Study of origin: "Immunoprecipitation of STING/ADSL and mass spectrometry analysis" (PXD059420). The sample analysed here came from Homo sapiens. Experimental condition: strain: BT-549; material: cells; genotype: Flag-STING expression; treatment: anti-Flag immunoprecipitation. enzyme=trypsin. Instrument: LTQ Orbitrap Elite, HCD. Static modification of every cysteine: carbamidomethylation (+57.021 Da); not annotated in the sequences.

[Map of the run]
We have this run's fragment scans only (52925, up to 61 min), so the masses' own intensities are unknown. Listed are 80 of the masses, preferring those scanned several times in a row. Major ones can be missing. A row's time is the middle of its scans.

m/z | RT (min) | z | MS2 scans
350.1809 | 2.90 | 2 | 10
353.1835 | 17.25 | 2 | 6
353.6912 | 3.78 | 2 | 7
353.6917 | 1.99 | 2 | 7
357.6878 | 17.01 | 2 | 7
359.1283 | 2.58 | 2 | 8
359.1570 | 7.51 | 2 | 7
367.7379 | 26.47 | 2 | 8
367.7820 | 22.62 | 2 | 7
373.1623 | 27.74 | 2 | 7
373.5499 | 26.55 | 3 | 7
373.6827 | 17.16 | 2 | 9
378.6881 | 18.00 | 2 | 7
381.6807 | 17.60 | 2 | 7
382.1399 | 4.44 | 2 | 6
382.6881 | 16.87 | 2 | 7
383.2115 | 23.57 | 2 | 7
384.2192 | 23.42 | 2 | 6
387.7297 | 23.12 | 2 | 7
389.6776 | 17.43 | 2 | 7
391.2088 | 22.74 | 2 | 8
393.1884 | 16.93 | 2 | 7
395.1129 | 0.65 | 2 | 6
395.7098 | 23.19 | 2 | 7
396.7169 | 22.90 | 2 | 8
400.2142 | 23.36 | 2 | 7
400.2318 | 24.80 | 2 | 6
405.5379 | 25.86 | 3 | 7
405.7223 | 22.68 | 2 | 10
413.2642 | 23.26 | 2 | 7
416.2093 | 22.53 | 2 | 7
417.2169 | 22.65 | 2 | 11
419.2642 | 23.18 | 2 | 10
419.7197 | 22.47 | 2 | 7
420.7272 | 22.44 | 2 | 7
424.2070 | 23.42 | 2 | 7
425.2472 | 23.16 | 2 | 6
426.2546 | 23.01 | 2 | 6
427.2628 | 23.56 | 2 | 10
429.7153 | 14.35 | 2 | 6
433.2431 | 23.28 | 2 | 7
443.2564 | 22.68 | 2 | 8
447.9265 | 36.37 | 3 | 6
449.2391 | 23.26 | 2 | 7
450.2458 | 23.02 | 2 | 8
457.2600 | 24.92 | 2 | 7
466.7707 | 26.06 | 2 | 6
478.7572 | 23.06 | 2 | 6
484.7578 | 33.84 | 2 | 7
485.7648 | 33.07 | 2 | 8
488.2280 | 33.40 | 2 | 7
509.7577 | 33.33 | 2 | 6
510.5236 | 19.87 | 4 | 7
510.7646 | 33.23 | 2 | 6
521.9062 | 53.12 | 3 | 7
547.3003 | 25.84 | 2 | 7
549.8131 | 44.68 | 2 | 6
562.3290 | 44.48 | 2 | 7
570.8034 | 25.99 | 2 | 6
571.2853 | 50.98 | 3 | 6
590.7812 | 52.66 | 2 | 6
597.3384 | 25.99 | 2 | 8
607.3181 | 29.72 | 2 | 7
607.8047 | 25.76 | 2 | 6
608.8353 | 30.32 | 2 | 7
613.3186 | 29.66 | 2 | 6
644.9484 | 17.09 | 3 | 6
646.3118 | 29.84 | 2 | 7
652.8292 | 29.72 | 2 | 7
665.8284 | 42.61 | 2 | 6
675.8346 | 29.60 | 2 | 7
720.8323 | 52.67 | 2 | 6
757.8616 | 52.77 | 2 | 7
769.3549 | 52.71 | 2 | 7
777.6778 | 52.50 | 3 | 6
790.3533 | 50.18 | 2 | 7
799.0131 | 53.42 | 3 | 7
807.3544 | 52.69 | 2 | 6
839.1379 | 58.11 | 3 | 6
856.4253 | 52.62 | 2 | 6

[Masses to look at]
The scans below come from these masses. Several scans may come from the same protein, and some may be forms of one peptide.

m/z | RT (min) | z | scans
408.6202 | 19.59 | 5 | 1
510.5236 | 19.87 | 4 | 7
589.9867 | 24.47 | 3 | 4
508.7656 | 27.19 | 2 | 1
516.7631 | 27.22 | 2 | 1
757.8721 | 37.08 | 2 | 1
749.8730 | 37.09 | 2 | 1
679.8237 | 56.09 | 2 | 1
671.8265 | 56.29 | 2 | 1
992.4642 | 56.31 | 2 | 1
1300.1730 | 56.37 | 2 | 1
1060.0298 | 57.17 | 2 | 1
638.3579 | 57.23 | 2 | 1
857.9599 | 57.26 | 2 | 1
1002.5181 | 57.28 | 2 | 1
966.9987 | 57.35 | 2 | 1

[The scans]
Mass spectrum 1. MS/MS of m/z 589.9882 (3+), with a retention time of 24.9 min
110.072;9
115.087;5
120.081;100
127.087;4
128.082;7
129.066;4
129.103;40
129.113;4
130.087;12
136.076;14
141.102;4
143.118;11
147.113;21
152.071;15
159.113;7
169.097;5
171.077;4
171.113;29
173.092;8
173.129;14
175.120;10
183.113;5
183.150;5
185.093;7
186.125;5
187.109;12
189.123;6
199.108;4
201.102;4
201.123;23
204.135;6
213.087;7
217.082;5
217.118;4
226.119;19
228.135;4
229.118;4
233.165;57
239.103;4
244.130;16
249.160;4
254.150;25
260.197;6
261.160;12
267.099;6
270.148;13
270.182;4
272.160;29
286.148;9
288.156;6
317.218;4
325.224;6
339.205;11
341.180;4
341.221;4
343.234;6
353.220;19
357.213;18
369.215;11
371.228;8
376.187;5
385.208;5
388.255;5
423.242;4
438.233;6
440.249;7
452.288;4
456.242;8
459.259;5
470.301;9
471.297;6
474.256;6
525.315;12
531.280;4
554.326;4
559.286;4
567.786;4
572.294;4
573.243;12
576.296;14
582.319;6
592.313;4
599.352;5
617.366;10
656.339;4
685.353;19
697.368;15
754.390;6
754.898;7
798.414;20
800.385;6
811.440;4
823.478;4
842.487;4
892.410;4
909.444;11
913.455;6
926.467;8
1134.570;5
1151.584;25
Match: FLDKLPQQTGDHAGIK
Est. probability: 99%
From: Stimulator of interferon genes protein (STING1, Q86WV6)
What each peak is:
110.07: imm. H
120.08: imm. F
129.10: y1-18
130.09: y1-17
147.11: y1
159.11: y3^2
233.17: a2
244.13: b4-17^2
260.20: y2
261.16: b2
317.22: y3
339.21: int. LPQ
357.21: int. LDK
371.23: y4-17
376.19: b3
388.26: y4
470.30: int. LDKL
525.32: y5
567.79: y11-17^2
576.30: y11^2
599.35: b5-18
617.37: b5
697.37: y7
754.39: y14^2
754.90: y14^2+i
798.41: y8
842.49: b7
909.44: y9-17
926.47: y9
1134.57: y11-17
1151.58: y11

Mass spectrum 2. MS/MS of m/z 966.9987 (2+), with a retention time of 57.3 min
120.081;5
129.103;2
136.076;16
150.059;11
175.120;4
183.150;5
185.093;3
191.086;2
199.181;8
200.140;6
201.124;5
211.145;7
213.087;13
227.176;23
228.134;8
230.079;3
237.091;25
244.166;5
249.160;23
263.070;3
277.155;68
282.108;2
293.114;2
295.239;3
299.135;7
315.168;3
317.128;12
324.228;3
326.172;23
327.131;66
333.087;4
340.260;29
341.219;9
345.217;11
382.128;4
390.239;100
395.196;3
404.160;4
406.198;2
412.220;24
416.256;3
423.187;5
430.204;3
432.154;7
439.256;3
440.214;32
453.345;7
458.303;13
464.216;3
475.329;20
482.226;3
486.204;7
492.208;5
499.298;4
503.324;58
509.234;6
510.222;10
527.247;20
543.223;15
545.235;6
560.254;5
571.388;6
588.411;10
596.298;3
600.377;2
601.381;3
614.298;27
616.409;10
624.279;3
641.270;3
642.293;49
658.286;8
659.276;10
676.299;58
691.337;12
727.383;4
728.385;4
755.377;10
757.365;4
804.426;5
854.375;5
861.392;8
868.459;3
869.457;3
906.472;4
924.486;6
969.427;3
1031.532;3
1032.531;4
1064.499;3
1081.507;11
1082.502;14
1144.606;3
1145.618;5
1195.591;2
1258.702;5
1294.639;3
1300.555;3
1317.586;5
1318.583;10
Match: LYILLPLDCGVPDNLSM
Est. probability: 99%
From: Stimulator of interferon genes protein (STING1, Q86WV6)
What each peak is:
136.08: imm. Y
150.06: y1
237.09: y2
249.16: a2
277.16: b2
315.17: int. NLS
317.13: int. CGV
324.23: int. LLP
326.17: int. PLD
327.13: int. PDN
333.09: int. DCG
340.26: int. ILL
390.24: b3
432.15: int. DCGV
439.26: int. LPLD
440.21: int. PDNL
464.22: y4
475.33: a4
486.20: int. PLDC
503.32: b4
527.25: int. PDNLS
543.22: int. PLDCG
588.41: a5
616.41: b5
642.29: int. PLDCGV
658.29: y6-18
659.28: y6-17
676.30: y6
1300.56: y12-17
1317.59: y12

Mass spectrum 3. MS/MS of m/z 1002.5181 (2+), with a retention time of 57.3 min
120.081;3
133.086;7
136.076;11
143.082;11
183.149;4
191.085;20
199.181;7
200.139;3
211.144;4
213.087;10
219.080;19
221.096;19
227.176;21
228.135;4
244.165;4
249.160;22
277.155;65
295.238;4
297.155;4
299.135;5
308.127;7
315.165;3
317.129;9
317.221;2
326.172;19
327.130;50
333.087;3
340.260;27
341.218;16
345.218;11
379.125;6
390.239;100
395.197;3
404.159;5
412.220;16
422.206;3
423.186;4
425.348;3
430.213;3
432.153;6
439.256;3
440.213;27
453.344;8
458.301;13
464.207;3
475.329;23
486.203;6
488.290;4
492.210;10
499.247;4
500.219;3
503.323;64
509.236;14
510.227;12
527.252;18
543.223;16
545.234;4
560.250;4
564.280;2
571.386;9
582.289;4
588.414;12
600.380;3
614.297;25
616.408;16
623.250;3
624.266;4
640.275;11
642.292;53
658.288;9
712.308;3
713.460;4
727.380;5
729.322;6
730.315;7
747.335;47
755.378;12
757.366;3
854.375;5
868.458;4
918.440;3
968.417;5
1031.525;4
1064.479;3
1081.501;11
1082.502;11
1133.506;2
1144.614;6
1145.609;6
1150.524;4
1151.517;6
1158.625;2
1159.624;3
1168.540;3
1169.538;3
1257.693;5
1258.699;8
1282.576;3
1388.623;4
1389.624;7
Against scan 2, the neutral mass is about 71.04 Da heavier. The peaks in common include scan 2's b2, b3, b4 and b5. Shifted by that mass: scan 2's y1 to 221.10 (y2 here), y2 to 308.13 (y3 here), y6 to 747.34 (y7 here), y12 to 1388.62 (y13 here).
Match: LYILLPLDCGVPDNLSMA
Est. probability: 99%
From: Stimulator of interferon genes protein (STING1, Q86WV6)
What each peak is:
136.08: imm. Y
221.10: y2
249.16: a2
277.16: b2
297.16: int. NLS-18
308.13: y3
315.17: int. NLS
317.13: int. CGV
326.17: int. PLD
327.13: int. PDN
333.09: int. DCG
340.26: int. ILL
390.24: b3
432.15: int. DCGV
439.26: int. LPLD
440.21: int. PDNL
475.33: a4
486.20: int. PLDC
503.32: b4
543.22: int. PLDCG
588.41: a5
616.41: b5
642.29: int. PLDCGV
658.29: int. PDNLSM
713.46: b6
729.32: y7-18
730.32: y7-17
747.34: y7
1158.63: b10
1159.62: b10+i
1257.69: b11
1258.70: b11+i
1388.62: y13

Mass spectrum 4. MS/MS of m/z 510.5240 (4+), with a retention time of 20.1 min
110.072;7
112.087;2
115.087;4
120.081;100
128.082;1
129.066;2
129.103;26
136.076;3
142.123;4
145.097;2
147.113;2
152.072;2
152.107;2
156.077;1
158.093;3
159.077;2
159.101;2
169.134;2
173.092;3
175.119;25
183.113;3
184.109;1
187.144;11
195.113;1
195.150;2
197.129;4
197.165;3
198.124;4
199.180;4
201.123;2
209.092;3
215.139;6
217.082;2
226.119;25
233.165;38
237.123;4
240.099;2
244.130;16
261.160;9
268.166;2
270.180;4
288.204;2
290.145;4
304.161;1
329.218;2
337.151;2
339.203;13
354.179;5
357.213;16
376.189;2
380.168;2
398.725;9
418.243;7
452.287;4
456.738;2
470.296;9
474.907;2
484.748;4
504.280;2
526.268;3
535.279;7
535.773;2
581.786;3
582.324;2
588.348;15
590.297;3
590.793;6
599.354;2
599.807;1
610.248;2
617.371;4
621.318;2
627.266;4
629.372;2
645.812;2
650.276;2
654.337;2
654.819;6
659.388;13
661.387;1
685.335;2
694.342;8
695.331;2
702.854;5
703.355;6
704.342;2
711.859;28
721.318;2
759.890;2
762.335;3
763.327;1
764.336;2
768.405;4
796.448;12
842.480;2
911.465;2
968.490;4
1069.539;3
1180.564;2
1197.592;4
Against scan 1, this peptide measures about 271.12 Da heavier. The peaks in common include scan 1's b2, b3, b5 and b7. Shifted by that mass: scan 1's y1 to 418.24 (y3 here), y3 to 588.35 (y5 here), y4 to 659.39 (y6 here), y5 to 796.45 (y7 here), y7 to 968.49 (y9 here).
Match: FLDKLPQQTGDHAGIKDR
Est. probability: 99%
From: Stimulator of interferon genes protein (STING1, Q86WV6)
What each peak is:
110.07: imm. H
112.09: imm. R-17
120.08: imm. F
129.07: int. AG
158.09: y1-17
159.08: int. TG
175.12: y1
198.12: int. PQ-28
226.12: int. PQ
233.17: a2
244.13: b4-17^2
261.16: b2
290.15: y2
339.20: int. LPQ
354.18: int. PQQ
357.21: int. LDK
376.19: b3
398.73: y7^2
418.24: y3
470.30: int. LDKL
474.91: y13^3
484.75: y9^2
504.28: b4
526.27: y10-18^2
535.28: y10^2
588.35: y5
590.30: y11-18^2
590.79: y11-17^2
599.35: b5-18
617.37: b5
654.34: y12-18^2
654.82: y12-17^2
659.39: y6
702.85: y13-18^2
703.36: y13-17^2
711.86: y13^2
759.89: y14-17^2
768.41: y14^2
796.45: y7
842.48: b7
911.47: y8
968.49: y9
1069.54: y10
1180.56: y11-17
1197.59: y11

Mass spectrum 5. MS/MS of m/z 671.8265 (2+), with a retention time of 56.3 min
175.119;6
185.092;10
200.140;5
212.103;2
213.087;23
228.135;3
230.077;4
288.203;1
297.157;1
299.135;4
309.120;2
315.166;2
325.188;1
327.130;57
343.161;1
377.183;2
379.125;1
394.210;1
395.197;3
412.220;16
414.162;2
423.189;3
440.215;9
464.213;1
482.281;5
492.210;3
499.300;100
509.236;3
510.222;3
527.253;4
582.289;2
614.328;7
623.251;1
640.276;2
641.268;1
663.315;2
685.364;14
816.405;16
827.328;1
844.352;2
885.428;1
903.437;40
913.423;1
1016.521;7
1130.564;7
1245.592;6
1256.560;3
Match: PDNLSMADPNIR
Est. probability: 99%
From: Stimulator of interferon genes protein (STING1, Q86WV6)
What each peak is:
175.12: y1
185.09: a2
200.14: int. NL-28
212.10: int. PN
213.09: b2
228.14: int. NL
230.08: int. DN
288.20: y2
297.16: int. NLS-18
299.14: a3
309.12: b3-18
315.17: int. NLS
325.19: int. PNI
327.13: b3
343.16: int. DNL
412.22: a4
423.19: b4-17
440.22: b4
499.30: y4
509.24: b5-18
510.22: b5-17
614.33: y5
640.28: b6-18
663.32: precursor-17^2
685.36: y6
816.41: y7
827.33: b8-17
844.35: b8
885.43: y8-18
903.44: y8
1016.52: y9
1130.56: y10
1245.59: y11

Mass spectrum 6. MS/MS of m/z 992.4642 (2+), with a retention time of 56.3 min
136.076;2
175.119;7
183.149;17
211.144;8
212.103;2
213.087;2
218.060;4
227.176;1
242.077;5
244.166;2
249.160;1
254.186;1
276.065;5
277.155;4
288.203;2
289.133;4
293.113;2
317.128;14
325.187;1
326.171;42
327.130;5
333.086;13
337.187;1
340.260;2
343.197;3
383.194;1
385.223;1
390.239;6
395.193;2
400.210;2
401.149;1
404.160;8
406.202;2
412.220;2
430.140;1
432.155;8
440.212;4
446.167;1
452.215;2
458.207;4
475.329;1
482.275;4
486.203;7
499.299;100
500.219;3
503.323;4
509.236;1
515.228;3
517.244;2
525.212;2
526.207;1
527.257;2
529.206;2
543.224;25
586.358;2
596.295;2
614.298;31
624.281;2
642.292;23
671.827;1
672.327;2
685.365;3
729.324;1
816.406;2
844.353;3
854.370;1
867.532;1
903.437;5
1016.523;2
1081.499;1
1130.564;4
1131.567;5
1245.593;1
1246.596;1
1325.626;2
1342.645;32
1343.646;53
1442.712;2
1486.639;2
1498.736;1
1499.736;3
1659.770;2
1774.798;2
Relative to scan 5, this peptide measures about 641.28 Da heavier. The peaks in common include that scan's y2, y4, y6, y7, y8, y9, y10 and y11. Shifted by that mass: scan 5's b2 to 854.37 (b8 here), b4 to 1081.50 (b10 here).
Match: PLDCGVPDNLSMADPNIR
Est. probability: 99%
From: Stimulator of interferon genes protein (STING1, Q86WV6)
What each peak is:
175.12: y1
183.15: a2
211.14: b2
212.10: int. PN
213.09: int. PD
218.06: int. CG
276.07: int. DC
288.20: y2
317.13: int. CGV
325.19: int. PNI
326.17: b3
327.13: int. PDN
333.09: int. DCG
385.22: y3-17
432.16: int. DCGV
440.21: int. PDNL
458.21: a4
482.28: y4-17
486.20: b4
499.30: y4
515.23: a5
525.21: b5-18
543.22: b5
614.30: y11-18^2
624.28: b6-18
642.29: b6
671.83: y12^2
685.37: y6
816.41: y7
854.37: b8
903.44: y8
1016.52: y9
1081.50: b10
1130.56: y10
1131.57: y10+i
1245.59: y11
1246.60: y11+i
1325.63: y12-17
1342.65: y12
1343.65: y12+i
1498.74: y14

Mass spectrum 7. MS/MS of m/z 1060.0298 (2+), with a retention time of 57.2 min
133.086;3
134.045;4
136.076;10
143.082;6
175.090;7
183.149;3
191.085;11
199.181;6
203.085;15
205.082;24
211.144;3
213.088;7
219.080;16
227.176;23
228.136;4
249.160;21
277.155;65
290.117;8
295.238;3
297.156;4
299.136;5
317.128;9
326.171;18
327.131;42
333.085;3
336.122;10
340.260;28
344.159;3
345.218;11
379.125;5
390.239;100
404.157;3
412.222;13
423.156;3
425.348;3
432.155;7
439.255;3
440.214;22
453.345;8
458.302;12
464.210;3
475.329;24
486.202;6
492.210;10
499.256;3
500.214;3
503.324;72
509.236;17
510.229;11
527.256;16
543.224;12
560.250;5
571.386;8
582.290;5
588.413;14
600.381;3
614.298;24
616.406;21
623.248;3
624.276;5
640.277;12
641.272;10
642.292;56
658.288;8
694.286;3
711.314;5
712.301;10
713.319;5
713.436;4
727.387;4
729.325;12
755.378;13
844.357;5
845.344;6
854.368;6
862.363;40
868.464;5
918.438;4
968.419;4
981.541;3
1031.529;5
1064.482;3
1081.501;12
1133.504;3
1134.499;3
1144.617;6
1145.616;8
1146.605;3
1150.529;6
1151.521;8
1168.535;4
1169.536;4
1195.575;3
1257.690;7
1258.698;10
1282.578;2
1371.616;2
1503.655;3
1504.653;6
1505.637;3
Against scan 3, the neutral mass is about 115.02 Da heavier. The peaks in common include scan 3's b2, b3, b4, b5 and b11. Moved by the same mass: that scan's y2 to 336.12 (y3 here), y3 to 423.16 (y4 here), y7 to 862.36 (y8 here), y13 to 1503.66 (y14 here).
Match: LYILLPLDCGVPDNLSMAD
Est. probability: 99%
From: Stimulator of interferon genes protein (STING1, Q86WV6)
What each peak is:
134.05: y1
136.08: imm. Y
205.08: y2
249.16: a2
277.16: b2
290.12: int. SMA
317.13: int. CGV
326.17: int. PLD
327.13: int. PDN
333.09: int. DCG
336.12: y3
340.26: int. ILL
390.24: b3
423.16: y4
432.16: int. DCGV
439.26: int. LPLD
440.21: int. PDNL
475.33: a4
486.20: int. PLDC
503.32: b4
543.22: int. PLDCG
588.41: a5
616.41: b5
642.29: int. PLDCGV
658.29: int. PDNLSM
844.36: y8-18
862.36: y8
1257.69: b11
1258.70: b11+i
1503.66: y14

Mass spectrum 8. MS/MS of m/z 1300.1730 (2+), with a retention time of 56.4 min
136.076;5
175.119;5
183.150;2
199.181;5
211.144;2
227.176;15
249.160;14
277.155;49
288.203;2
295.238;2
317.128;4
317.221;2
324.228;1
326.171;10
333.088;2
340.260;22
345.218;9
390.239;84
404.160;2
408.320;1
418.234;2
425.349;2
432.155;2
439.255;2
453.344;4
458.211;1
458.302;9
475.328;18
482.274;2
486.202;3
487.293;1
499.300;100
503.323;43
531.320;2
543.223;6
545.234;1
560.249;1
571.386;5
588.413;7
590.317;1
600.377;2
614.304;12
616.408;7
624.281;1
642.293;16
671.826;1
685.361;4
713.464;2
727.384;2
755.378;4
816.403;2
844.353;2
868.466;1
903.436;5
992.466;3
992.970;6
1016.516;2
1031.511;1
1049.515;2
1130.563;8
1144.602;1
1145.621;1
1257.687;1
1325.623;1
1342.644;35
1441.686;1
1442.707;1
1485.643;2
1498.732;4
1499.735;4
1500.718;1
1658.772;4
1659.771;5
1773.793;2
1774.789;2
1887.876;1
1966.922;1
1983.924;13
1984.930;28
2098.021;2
Relative to scan 7, the neutral mass is about 480.29 Da heavier. Recurring here: that scan's b2, b3, b4, b5 and b11. Moved by the same mass: scan 7's y2 to 685.36 (y6 here), y3 to 816.40 (y7 here), y4 to 903.44 (y8 here), y8 to 1342.64 (y12 here), y14 to 1983.92 (y18 here).
Match: LYILLPLDCGVPDNLSMADPNIR
Est. probability: 99%
From: Stimulator of interferon genes protein (STING1, Q86WV6)
What each peak is:
136.08: imm. Y
175.12: y1
183.15: int. LP-28
199.18: int. IL-28
211.14: int. LP
227.18: int. IL
249.16: a2
277.16: b2
288.20: y2
317.13: int. CGV
324.23: int. LLP
326.17: int. PLD
333.09: int. DCG
340.26: int. ILL
390.24: b3
432.16: int. DCGV
439.26: int. LPLD
475.33: a4
482.27: y4-17
486.20: int. PLDC
499.30: y4
503.32: b4
543.22: int. PLDCG
588.41: a5
616.41: b5
642.29: int. PLDCGV
671.83: y12^2
685.36: y6
713.46: b6
816.40: y7
903.44: y8
992.47: y18^2
992.97: y18^2+i
1016.52: y9
1130.56: y10
1257.69: b11
1325.62: y12-17
1342.64: y12
1498.73: y14
1499.74: y14+i
1658.77: y15
1659.77: y15+i
1773.79: y16
1774.79: y16+i
1983.92: y18
1984.93: y18+i

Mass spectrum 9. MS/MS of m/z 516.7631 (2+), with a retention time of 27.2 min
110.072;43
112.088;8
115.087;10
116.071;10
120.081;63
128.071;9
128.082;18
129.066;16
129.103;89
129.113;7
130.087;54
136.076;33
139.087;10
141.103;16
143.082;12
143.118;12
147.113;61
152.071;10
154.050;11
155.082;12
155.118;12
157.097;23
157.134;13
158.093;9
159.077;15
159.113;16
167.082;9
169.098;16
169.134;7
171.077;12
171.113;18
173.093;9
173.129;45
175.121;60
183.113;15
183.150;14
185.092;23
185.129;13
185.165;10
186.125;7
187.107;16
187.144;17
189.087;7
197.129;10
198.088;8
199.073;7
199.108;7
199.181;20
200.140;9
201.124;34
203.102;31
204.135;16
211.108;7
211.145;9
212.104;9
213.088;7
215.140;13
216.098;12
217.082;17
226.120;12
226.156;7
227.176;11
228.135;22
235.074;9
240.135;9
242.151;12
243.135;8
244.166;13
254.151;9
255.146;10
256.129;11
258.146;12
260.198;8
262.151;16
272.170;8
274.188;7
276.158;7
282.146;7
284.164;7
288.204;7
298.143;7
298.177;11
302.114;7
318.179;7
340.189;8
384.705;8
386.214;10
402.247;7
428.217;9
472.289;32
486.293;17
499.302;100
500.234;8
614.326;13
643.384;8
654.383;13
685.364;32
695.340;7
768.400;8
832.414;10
Against scan 5, this peptide measures about 310.13 Da lighter. Shared peaks include that scan's y1, y2, y4, y5 and y6.
Match: LSM[+15.9949]ADPNIR
Est. probability: 99%
From: Stimulator of interferon genes protein (STING1, Q86WV6)
What each peak is:
112.09: imm. R-17
129.11: imm. R
158.09: y1-17
173.13: a2
175.12: y1
183.11: b2-18
201.12: b2
284.16: b3-64
288.20: y2
402.25: y3
499.30: y4
614.33: y5
685.36: y6
768.40: y7-64
832.41: y7

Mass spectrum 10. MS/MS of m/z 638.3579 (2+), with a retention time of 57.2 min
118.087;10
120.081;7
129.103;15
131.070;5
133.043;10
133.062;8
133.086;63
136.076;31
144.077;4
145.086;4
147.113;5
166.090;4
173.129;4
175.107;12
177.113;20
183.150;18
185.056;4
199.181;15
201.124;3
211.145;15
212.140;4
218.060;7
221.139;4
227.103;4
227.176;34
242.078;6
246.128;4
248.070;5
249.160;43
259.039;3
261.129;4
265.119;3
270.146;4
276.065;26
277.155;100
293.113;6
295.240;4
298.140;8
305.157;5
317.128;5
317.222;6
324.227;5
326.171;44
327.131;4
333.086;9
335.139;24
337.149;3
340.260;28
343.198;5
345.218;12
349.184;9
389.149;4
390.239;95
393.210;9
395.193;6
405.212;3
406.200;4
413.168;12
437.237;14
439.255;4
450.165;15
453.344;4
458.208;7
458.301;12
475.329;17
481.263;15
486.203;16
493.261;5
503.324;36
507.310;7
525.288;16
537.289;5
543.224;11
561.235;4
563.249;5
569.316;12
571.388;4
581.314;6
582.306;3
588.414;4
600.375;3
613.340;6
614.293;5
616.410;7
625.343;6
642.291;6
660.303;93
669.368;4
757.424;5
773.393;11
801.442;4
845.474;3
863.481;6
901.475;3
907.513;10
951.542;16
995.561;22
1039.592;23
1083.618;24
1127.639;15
Compared with scan 2, the neutral mass is about 657.28 Da lighter. The peaks in common include that scan's b2, b3, b4 and b5. Shifted by that mass: scan 2's y12 to 660.30 (y6 here).
Match: LYILLPLDCGV
Est. probability: 99%
From: Stimulator of interferon genes protein (STING1, Q86WV6)
What each peak is:
118.09: y1
133.04: imm. C(cam)
136.08: imm. Y
175.11: y2
249.16: a2
277.16: b2
317.13: y3-18
324.23: int. LLP
326.17: int. PLD
333.09: int. DCG
335.14: y3
340.26: int. ILL
389.15: int. LDC
390.24: b3
439.26: int. LPLD
450.17: y4
475.33: a4
486.20: int. PLDC
503.32: b4
543.22: int. PLDCG
563.25: y5
588.41: a5
616.41: b5
642.29: y6-18
660.30: y6
773.39: y7

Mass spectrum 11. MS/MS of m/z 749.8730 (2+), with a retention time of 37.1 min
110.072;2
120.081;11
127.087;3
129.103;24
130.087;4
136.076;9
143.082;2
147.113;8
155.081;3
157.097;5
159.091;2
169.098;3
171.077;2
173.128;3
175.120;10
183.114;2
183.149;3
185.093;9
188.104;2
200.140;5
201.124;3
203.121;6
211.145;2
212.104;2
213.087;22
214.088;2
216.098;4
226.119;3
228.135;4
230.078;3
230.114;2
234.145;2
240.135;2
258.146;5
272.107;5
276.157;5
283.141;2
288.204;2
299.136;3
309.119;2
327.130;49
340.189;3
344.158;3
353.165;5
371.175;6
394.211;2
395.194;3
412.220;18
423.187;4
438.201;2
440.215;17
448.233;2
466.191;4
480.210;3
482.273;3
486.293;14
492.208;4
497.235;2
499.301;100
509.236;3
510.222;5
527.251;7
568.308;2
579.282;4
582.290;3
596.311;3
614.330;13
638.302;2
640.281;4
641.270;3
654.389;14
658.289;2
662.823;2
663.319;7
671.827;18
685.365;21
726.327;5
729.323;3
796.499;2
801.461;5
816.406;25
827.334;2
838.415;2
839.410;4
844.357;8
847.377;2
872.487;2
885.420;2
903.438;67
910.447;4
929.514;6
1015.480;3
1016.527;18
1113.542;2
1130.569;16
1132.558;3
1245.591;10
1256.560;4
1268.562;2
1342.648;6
Against scan 5, this peptide measures about 156.09 Da heavier. Recurring here: that scan's y4, y5, y6, y7, y8, y9, y10 and y11. Moved by the same mass: scan 5's b4 to 596.31 (b6 here).
Match: GVPDNLSMADPNIR
Est. probability: 99%
From: Stimulator of interferon genes protein (STING1, Q86WV6)
What each peak is:
129.10: a2
157.10: b2
173.13: int. LS-28
175.12: y1
183.11: int. LS-18
185.09: int. PD-28
200.14: int. NL-28
201.12: int. LS
212.10: int. PN
213.09: int. PD
228.14: int. NL
230.08: int. DN
288.20: y2
327.13: int. PDN
440.22: int. PDNL
466.19: b5-17
482.27: y4-17
499.30: y4
527.25: int. PDNLS
568.31: a6
579.28: b6-17
596.31: b6
614.33: y5
658.29: int. PDNLSM
662.82: y12-18^2
663.32: y12-17^2
671.83: y12^2
685.37: y6
816.41: y7
885.42: b9
903.44: y8
1016.53: y9
1113.54: y10-17
1130.57: y10
1245.59: y11
1342.65: y12

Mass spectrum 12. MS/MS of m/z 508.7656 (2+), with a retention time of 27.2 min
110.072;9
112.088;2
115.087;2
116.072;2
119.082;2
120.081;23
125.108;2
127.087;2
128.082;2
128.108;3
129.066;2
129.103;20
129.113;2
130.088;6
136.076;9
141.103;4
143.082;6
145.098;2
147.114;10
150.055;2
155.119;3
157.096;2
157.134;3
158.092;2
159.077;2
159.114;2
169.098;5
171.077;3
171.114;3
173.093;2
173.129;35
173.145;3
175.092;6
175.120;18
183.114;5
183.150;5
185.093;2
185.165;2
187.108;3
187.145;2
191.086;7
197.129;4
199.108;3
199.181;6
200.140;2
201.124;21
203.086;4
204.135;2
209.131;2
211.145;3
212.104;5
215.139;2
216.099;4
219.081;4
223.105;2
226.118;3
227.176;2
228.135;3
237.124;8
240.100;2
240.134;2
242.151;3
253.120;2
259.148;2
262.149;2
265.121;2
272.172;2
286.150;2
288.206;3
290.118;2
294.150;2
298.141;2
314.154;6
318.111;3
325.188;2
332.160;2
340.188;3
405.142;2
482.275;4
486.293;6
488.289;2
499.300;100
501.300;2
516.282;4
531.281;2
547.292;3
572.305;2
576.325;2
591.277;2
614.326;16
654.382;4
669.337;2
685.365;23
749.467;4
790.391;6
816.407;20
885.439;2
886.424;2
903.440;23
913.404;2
Relative to scan 9, this peptide measures about 16.00 Da lighter. Shared peaks include that scan's b2, y1, y2, y4, y5 and y6. Shifted by that mass: that scan's y7 to 816.41.
Match: LSMADPNIR
Est. probability: 99%
From: Stimulator of interferon genes protein (STING1, Q86WV6)
What each peak is:
112.09: imm. R-17
129.11: imm. R
158.09: y1-17
173.13: a2
175.09: int. MA-28
175.12: y1
183.11: b2-18
191.09: int. SM-28
200.14: int. NI-28
201.12: b2
203.09: int. MA
212.10: int. PN
219.08: int. SM
228.14: int. NI
288.21: y2
290.12: int. SMA
314.15: b3-18
318.11: int. MAD
325.19: int. PNI
405.14: int. SMAD
482.28: y4-17
499.30: y4
614.33: y5
685.37: y6
816.41: y7
903.44: y8

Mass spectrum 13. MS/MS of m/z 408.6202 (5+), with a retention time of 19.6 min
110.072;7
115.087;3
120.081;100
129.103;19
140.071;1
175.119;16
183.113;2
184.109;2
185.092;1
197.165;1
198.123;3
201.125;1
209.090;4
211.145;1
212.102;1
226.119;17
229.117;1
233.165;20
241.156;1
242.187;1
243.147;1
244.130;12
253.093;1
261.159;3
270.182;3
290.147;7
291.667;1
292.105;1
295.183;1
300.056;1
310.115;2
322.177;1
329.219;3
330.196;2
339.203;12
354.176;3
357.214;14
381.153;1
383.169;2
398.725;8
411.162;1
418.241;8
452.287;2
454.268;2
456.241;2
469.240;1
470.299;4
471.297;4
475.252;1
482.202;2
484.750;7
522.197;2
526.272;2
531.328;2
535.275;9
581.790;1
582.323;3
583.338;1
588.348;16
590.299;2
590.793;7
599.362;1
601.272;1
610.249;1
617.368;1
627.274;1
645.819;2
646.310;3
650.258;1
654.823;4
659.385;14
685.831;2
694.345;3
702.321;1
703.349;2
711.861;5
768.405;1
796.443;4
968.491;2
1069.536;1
The same neutral mass as scan 4, at another charge. Recurring here: scan 4's y7, y7^2, y9, y9^2, y10, y10^2, y13^2 and y14^2.
Match: FLDKLPQQTGDHAGIKDR
Est. probability: 99%
From: Stimulator of interferon genes protein (STING1, Q86WV6)
What each peak is:
110.07: imm. H
120.08: imm. F
175.12: y1
198.12: int. PQ-28
201.13: int. LD-28
211.15: int. LP
226.12: int. PQ
229.12: int. LD
233.17: a2
242.19: int. KL
243.15: b2-18
244.13: b4-17^2
253.09: int. DH
261.16: b2
290.15: y2
310.12: int. GDH
330.20: y6^2
339.20: int. LPQ
354.18: int. PQQ
357.21: int. LDK
381.15: int. GDHA
398.73: y7^2
411.16: int. TGDH
418.24: y3
454.27: int. DKLP
456.24: y8^2
470.30: int. LDKL
484.75: y9^2
526.27: y10-18^2
531.33: y4
535.28: y10^2
588.35: y5
590.30: y11-18^2
590.79: y11-17^2
599.36: b5-18
617.37: b5
627.27: int. PQQTGD
654.82: y12-17^2
659.39: y6
703.35: y13-17^2
711.86: y13^2
768.41: y14^2
796.44: y7
968.49: y9
1069.54: y10

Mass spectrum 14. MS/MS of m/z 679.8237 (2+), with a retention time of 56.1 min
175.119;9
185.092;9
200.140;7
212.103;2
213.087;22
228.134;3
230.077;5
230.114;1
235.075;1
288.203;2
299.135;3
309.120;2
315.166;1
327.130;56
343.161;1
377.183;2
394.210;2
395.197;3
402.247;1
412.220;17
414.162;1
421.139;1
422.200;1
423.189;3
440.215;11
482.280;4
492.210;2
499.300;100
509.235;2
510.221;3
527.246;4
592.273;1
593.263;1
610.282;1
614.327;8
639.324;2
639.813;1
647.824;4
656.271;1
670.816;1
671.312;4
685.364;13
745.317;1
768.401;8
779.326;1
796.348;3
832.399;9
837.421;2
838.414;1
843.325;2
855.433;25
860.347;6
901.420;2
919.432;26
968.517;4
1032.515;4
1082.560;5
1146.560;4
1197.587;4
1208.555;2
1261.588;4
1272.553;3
Against scan 5, this peptide measures about 15.99 Da heavier. The peaks in common include scan 5's b2, b3, b4, y1, y2, y4, y5 and y6. Shifted by that mass: that scan's b8 to 860.35, y7 to 832.40, y8 to 919.43, y9 to 1032.52, y10 to 1146.56.
Match: PDNLSM[+15.9949]ADPNIR
Est. probability: 99%
From: Stimulator of interferon genes protein (STING1, Q86WV6)
What each peak is:
175.12: y1
185.09: a2
200.14: int. NL-28
212.10: int. PN
213.09: b2
228.13: int. NL
230.08: int. DN
235.08: int. SM[+15.9949]
288.20: y2
299.14: a3
309.12: b3-18
315.17: int. NLS
327.13: b3
343.16: int. DNL
402.25: y3
412.22: a4
421.14: int. SM[+15.9949]AD
422.20: b4-18
423.19: b4-17
440.22: b4
499.30: y4
509.24: b5-18
510.22: b5-17
527.25: b5
610.28: b6-64
614.33: y5
647.82: precursor-64^2
656.27: b6-18
670.82: precursor-18^2
671.31: precursor-17^2
685.36: y6
745.32: b7
768.40: y7-64
796.35: b8-64
832.40: y7
843.33: b8-17
855.43: y8-64
860.35: b8
901.42: y8-18
919.43: y8
968.52: y9-64
1032.52: y9
1082.56: y10-64
1146.56: y10
1197.59: y11-64
1261.59: y11

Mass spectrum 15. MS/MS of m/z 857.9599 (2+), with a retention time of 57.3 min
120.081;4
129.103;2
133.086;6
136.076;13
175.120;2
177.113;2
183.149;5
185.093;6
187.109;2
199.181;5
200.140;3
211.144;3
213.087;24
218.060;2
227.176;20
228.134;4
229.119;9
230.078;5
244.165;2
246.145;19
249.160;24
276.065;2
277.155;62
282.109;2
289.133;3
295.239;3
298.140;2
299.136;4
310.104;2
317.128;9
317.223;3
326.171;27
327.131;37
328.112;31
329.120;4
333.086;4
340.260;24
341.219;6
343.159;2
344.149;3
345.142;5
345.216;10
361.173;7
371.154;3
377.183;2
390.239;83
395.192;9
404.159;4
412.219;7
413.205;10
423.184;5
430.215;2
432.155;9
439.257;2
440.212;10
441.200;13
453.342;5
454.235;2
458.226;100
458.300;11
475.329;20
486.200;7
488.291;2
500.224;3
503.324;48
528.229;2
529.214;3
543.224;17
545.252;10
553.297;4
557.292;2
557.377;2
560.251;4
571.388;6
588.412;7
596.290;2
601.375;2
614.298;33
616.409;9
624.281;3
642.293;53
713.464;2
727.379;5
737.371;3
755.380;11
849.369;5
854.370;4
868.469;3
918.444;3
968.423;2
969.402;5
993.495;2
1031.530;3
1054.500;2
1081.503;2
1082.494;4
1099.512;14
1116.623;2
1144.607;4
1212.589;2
Against scan 2, the neutral mass is about 218.08 Da lighter. Shared peaks include that scan's b2, b3, b4 and b5. Shifted by that mass: scan 2's y4 to 246.15 (y2 here), y6 to 458.23 (y4 here), y12 to 1099.51 (y10 here).
Match: LYILLPLDCGVPDNL
Est. probability: 99%
From: Stimulator of interferon genes protein (STING1, Q86WV6)
What each peak is:
136.08: imm. Y
183.15: int. LP-28
185.09: int. PD-28
199.18: int. IL-28
211.14: int. LP
213.09: int. PD
218.06: int. CG
227.18: int. IL
228.13: y2-18
229.12: y2-17
230.08: int. DN
246.15: y2
249.16: a2
276.07: int. DC
277.16: b2
317.13: int. CGV
326.17: int. PLD
327.13: int. PDN
333.09: int. DCG
340.26: int. ILL
343.16: y3-18
344.15: y3-17
361.17: y3
390.24: b3
432.16: int. DCGV
439.26: int. LPLD
440.21: y4-18
441.20: y4-17
458.23: y4
475.33: a4
486.20: int. PLDC
503.32: b4
543.22: int. PLDCG
557.29: y5
588.41: a5
616.41: b5
642.29: int. PLDCGV
713.46: b6
1081.50: y10-18
1082.49: y10-17
1099.51: y10
1212.59: y11

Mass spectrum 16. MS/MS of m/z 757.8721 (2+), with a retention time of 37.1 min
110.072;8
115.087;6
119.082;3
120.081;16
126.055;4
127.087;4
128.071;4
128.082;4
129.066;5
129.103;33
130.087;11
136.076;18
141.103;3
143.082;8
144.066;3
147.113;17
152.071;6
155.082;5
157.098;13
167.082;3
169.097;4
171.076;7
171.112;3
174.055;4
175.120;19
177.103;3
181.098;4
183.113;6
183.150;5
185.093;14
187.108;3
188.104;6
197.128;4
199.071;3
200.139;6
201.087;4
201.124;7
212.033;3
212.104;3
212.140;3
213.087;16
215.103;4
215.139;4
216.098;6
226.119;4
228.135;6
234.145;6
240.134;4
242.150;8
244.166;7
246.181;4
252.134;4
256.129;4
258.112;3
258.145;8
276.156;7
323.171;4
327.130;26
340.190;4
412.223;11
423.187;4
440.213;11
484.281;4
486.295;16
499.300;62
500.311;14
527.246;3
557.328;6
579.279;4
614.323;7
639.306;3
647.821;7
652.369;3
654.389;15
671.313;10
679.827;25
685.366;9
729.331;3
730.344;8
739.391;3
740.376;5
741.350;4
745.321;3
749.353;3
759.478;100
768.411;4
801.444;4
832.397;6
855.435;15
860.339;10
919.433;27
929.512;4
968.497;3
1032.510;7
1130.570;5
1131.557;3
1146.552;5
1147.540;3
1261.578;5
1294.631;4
Against scan 11, this peptide measures about 16.00 Da heavier. The peaks in common include that scan's b2, y1, y4, y5 and y6. Moved by the same mass: scan 11's y7 to 832.40, y8 to 919.43, y9 to 1032.51, y10 to 1146.55, y11 to 1261.58.
Match: GVPDNLSM[+15.9949]ADPNIR
Est. probability: 99%
From: Stimulator of interferon genes protein (STING1, Q86WV6)
What each peak is:
129.10: a2
157.10: b2
175.12: y1
327.13: int. PDN
440.21: int. PDNL
499.30: y4
527.25: int. PDNLS
579.28: b6-17
614.32: y5
647.82: y12-64^2
671.31: y12-17^2
679.83: y12^2
685.37: y6
749.35: precursor-17^2
832.40: y7
855.44: y8-64
919.43: y8
1032.51: y9
1146.55: y10
1261.58: y11

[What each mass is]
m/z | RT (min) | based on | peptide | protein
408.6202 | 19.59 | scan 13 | FLDKLPQQTGDHAGIKDR | STING1
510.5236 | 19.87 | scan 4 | FLDKLPQQTGDHAGIKDR | STING1
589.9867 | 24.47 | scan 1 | FLDKLPQQTGDHAGIK | STING1
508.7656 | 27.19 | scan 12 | LSMADPNIR | STING1
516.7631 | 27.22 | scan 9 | LSM[+15.9949]ADPNIR | STING1
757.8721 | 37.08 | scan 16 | GVPDNLSM[+15.9949]ADPNIR | STING1
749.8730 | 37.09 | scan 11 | GVPDNLSMADPNIR | STING1
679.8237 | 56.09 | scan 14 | PDNLSM[+15.9949]ADPNIR | STING1
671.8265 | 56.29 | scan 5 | PDNLSMADPNIR | STING1
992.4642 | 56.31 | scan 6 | PLDCGVPDNLSMADPNIR | STING1
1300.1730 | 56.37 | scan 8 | LYILLPLDCGVPDNLSMADPNIR | STING1
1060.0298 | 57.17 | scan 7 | LYILLPLDCGVPDNLSMAD | STING1
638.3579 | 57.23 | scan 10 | LYILLPLDCGV | STING1
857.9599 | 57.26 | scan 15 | LYILLPLDCGVPDNL | STING1
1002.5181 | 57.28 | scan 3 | LYILLPLDCGVPDNLSMA | STING1
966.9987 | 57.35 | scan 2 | LYILLPLDCGVPDNLSM | STING1

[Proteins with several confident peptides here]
- Scans 1, 2, 3, 4, 5, 6, 7, 8, 9, 10, 11, 12, 13, 14, 15 and 16: 12 peptides of Stimulator of interferon genes protein (STING1, Q86WV6). These scans cover residues 198-238 of its 379 residues.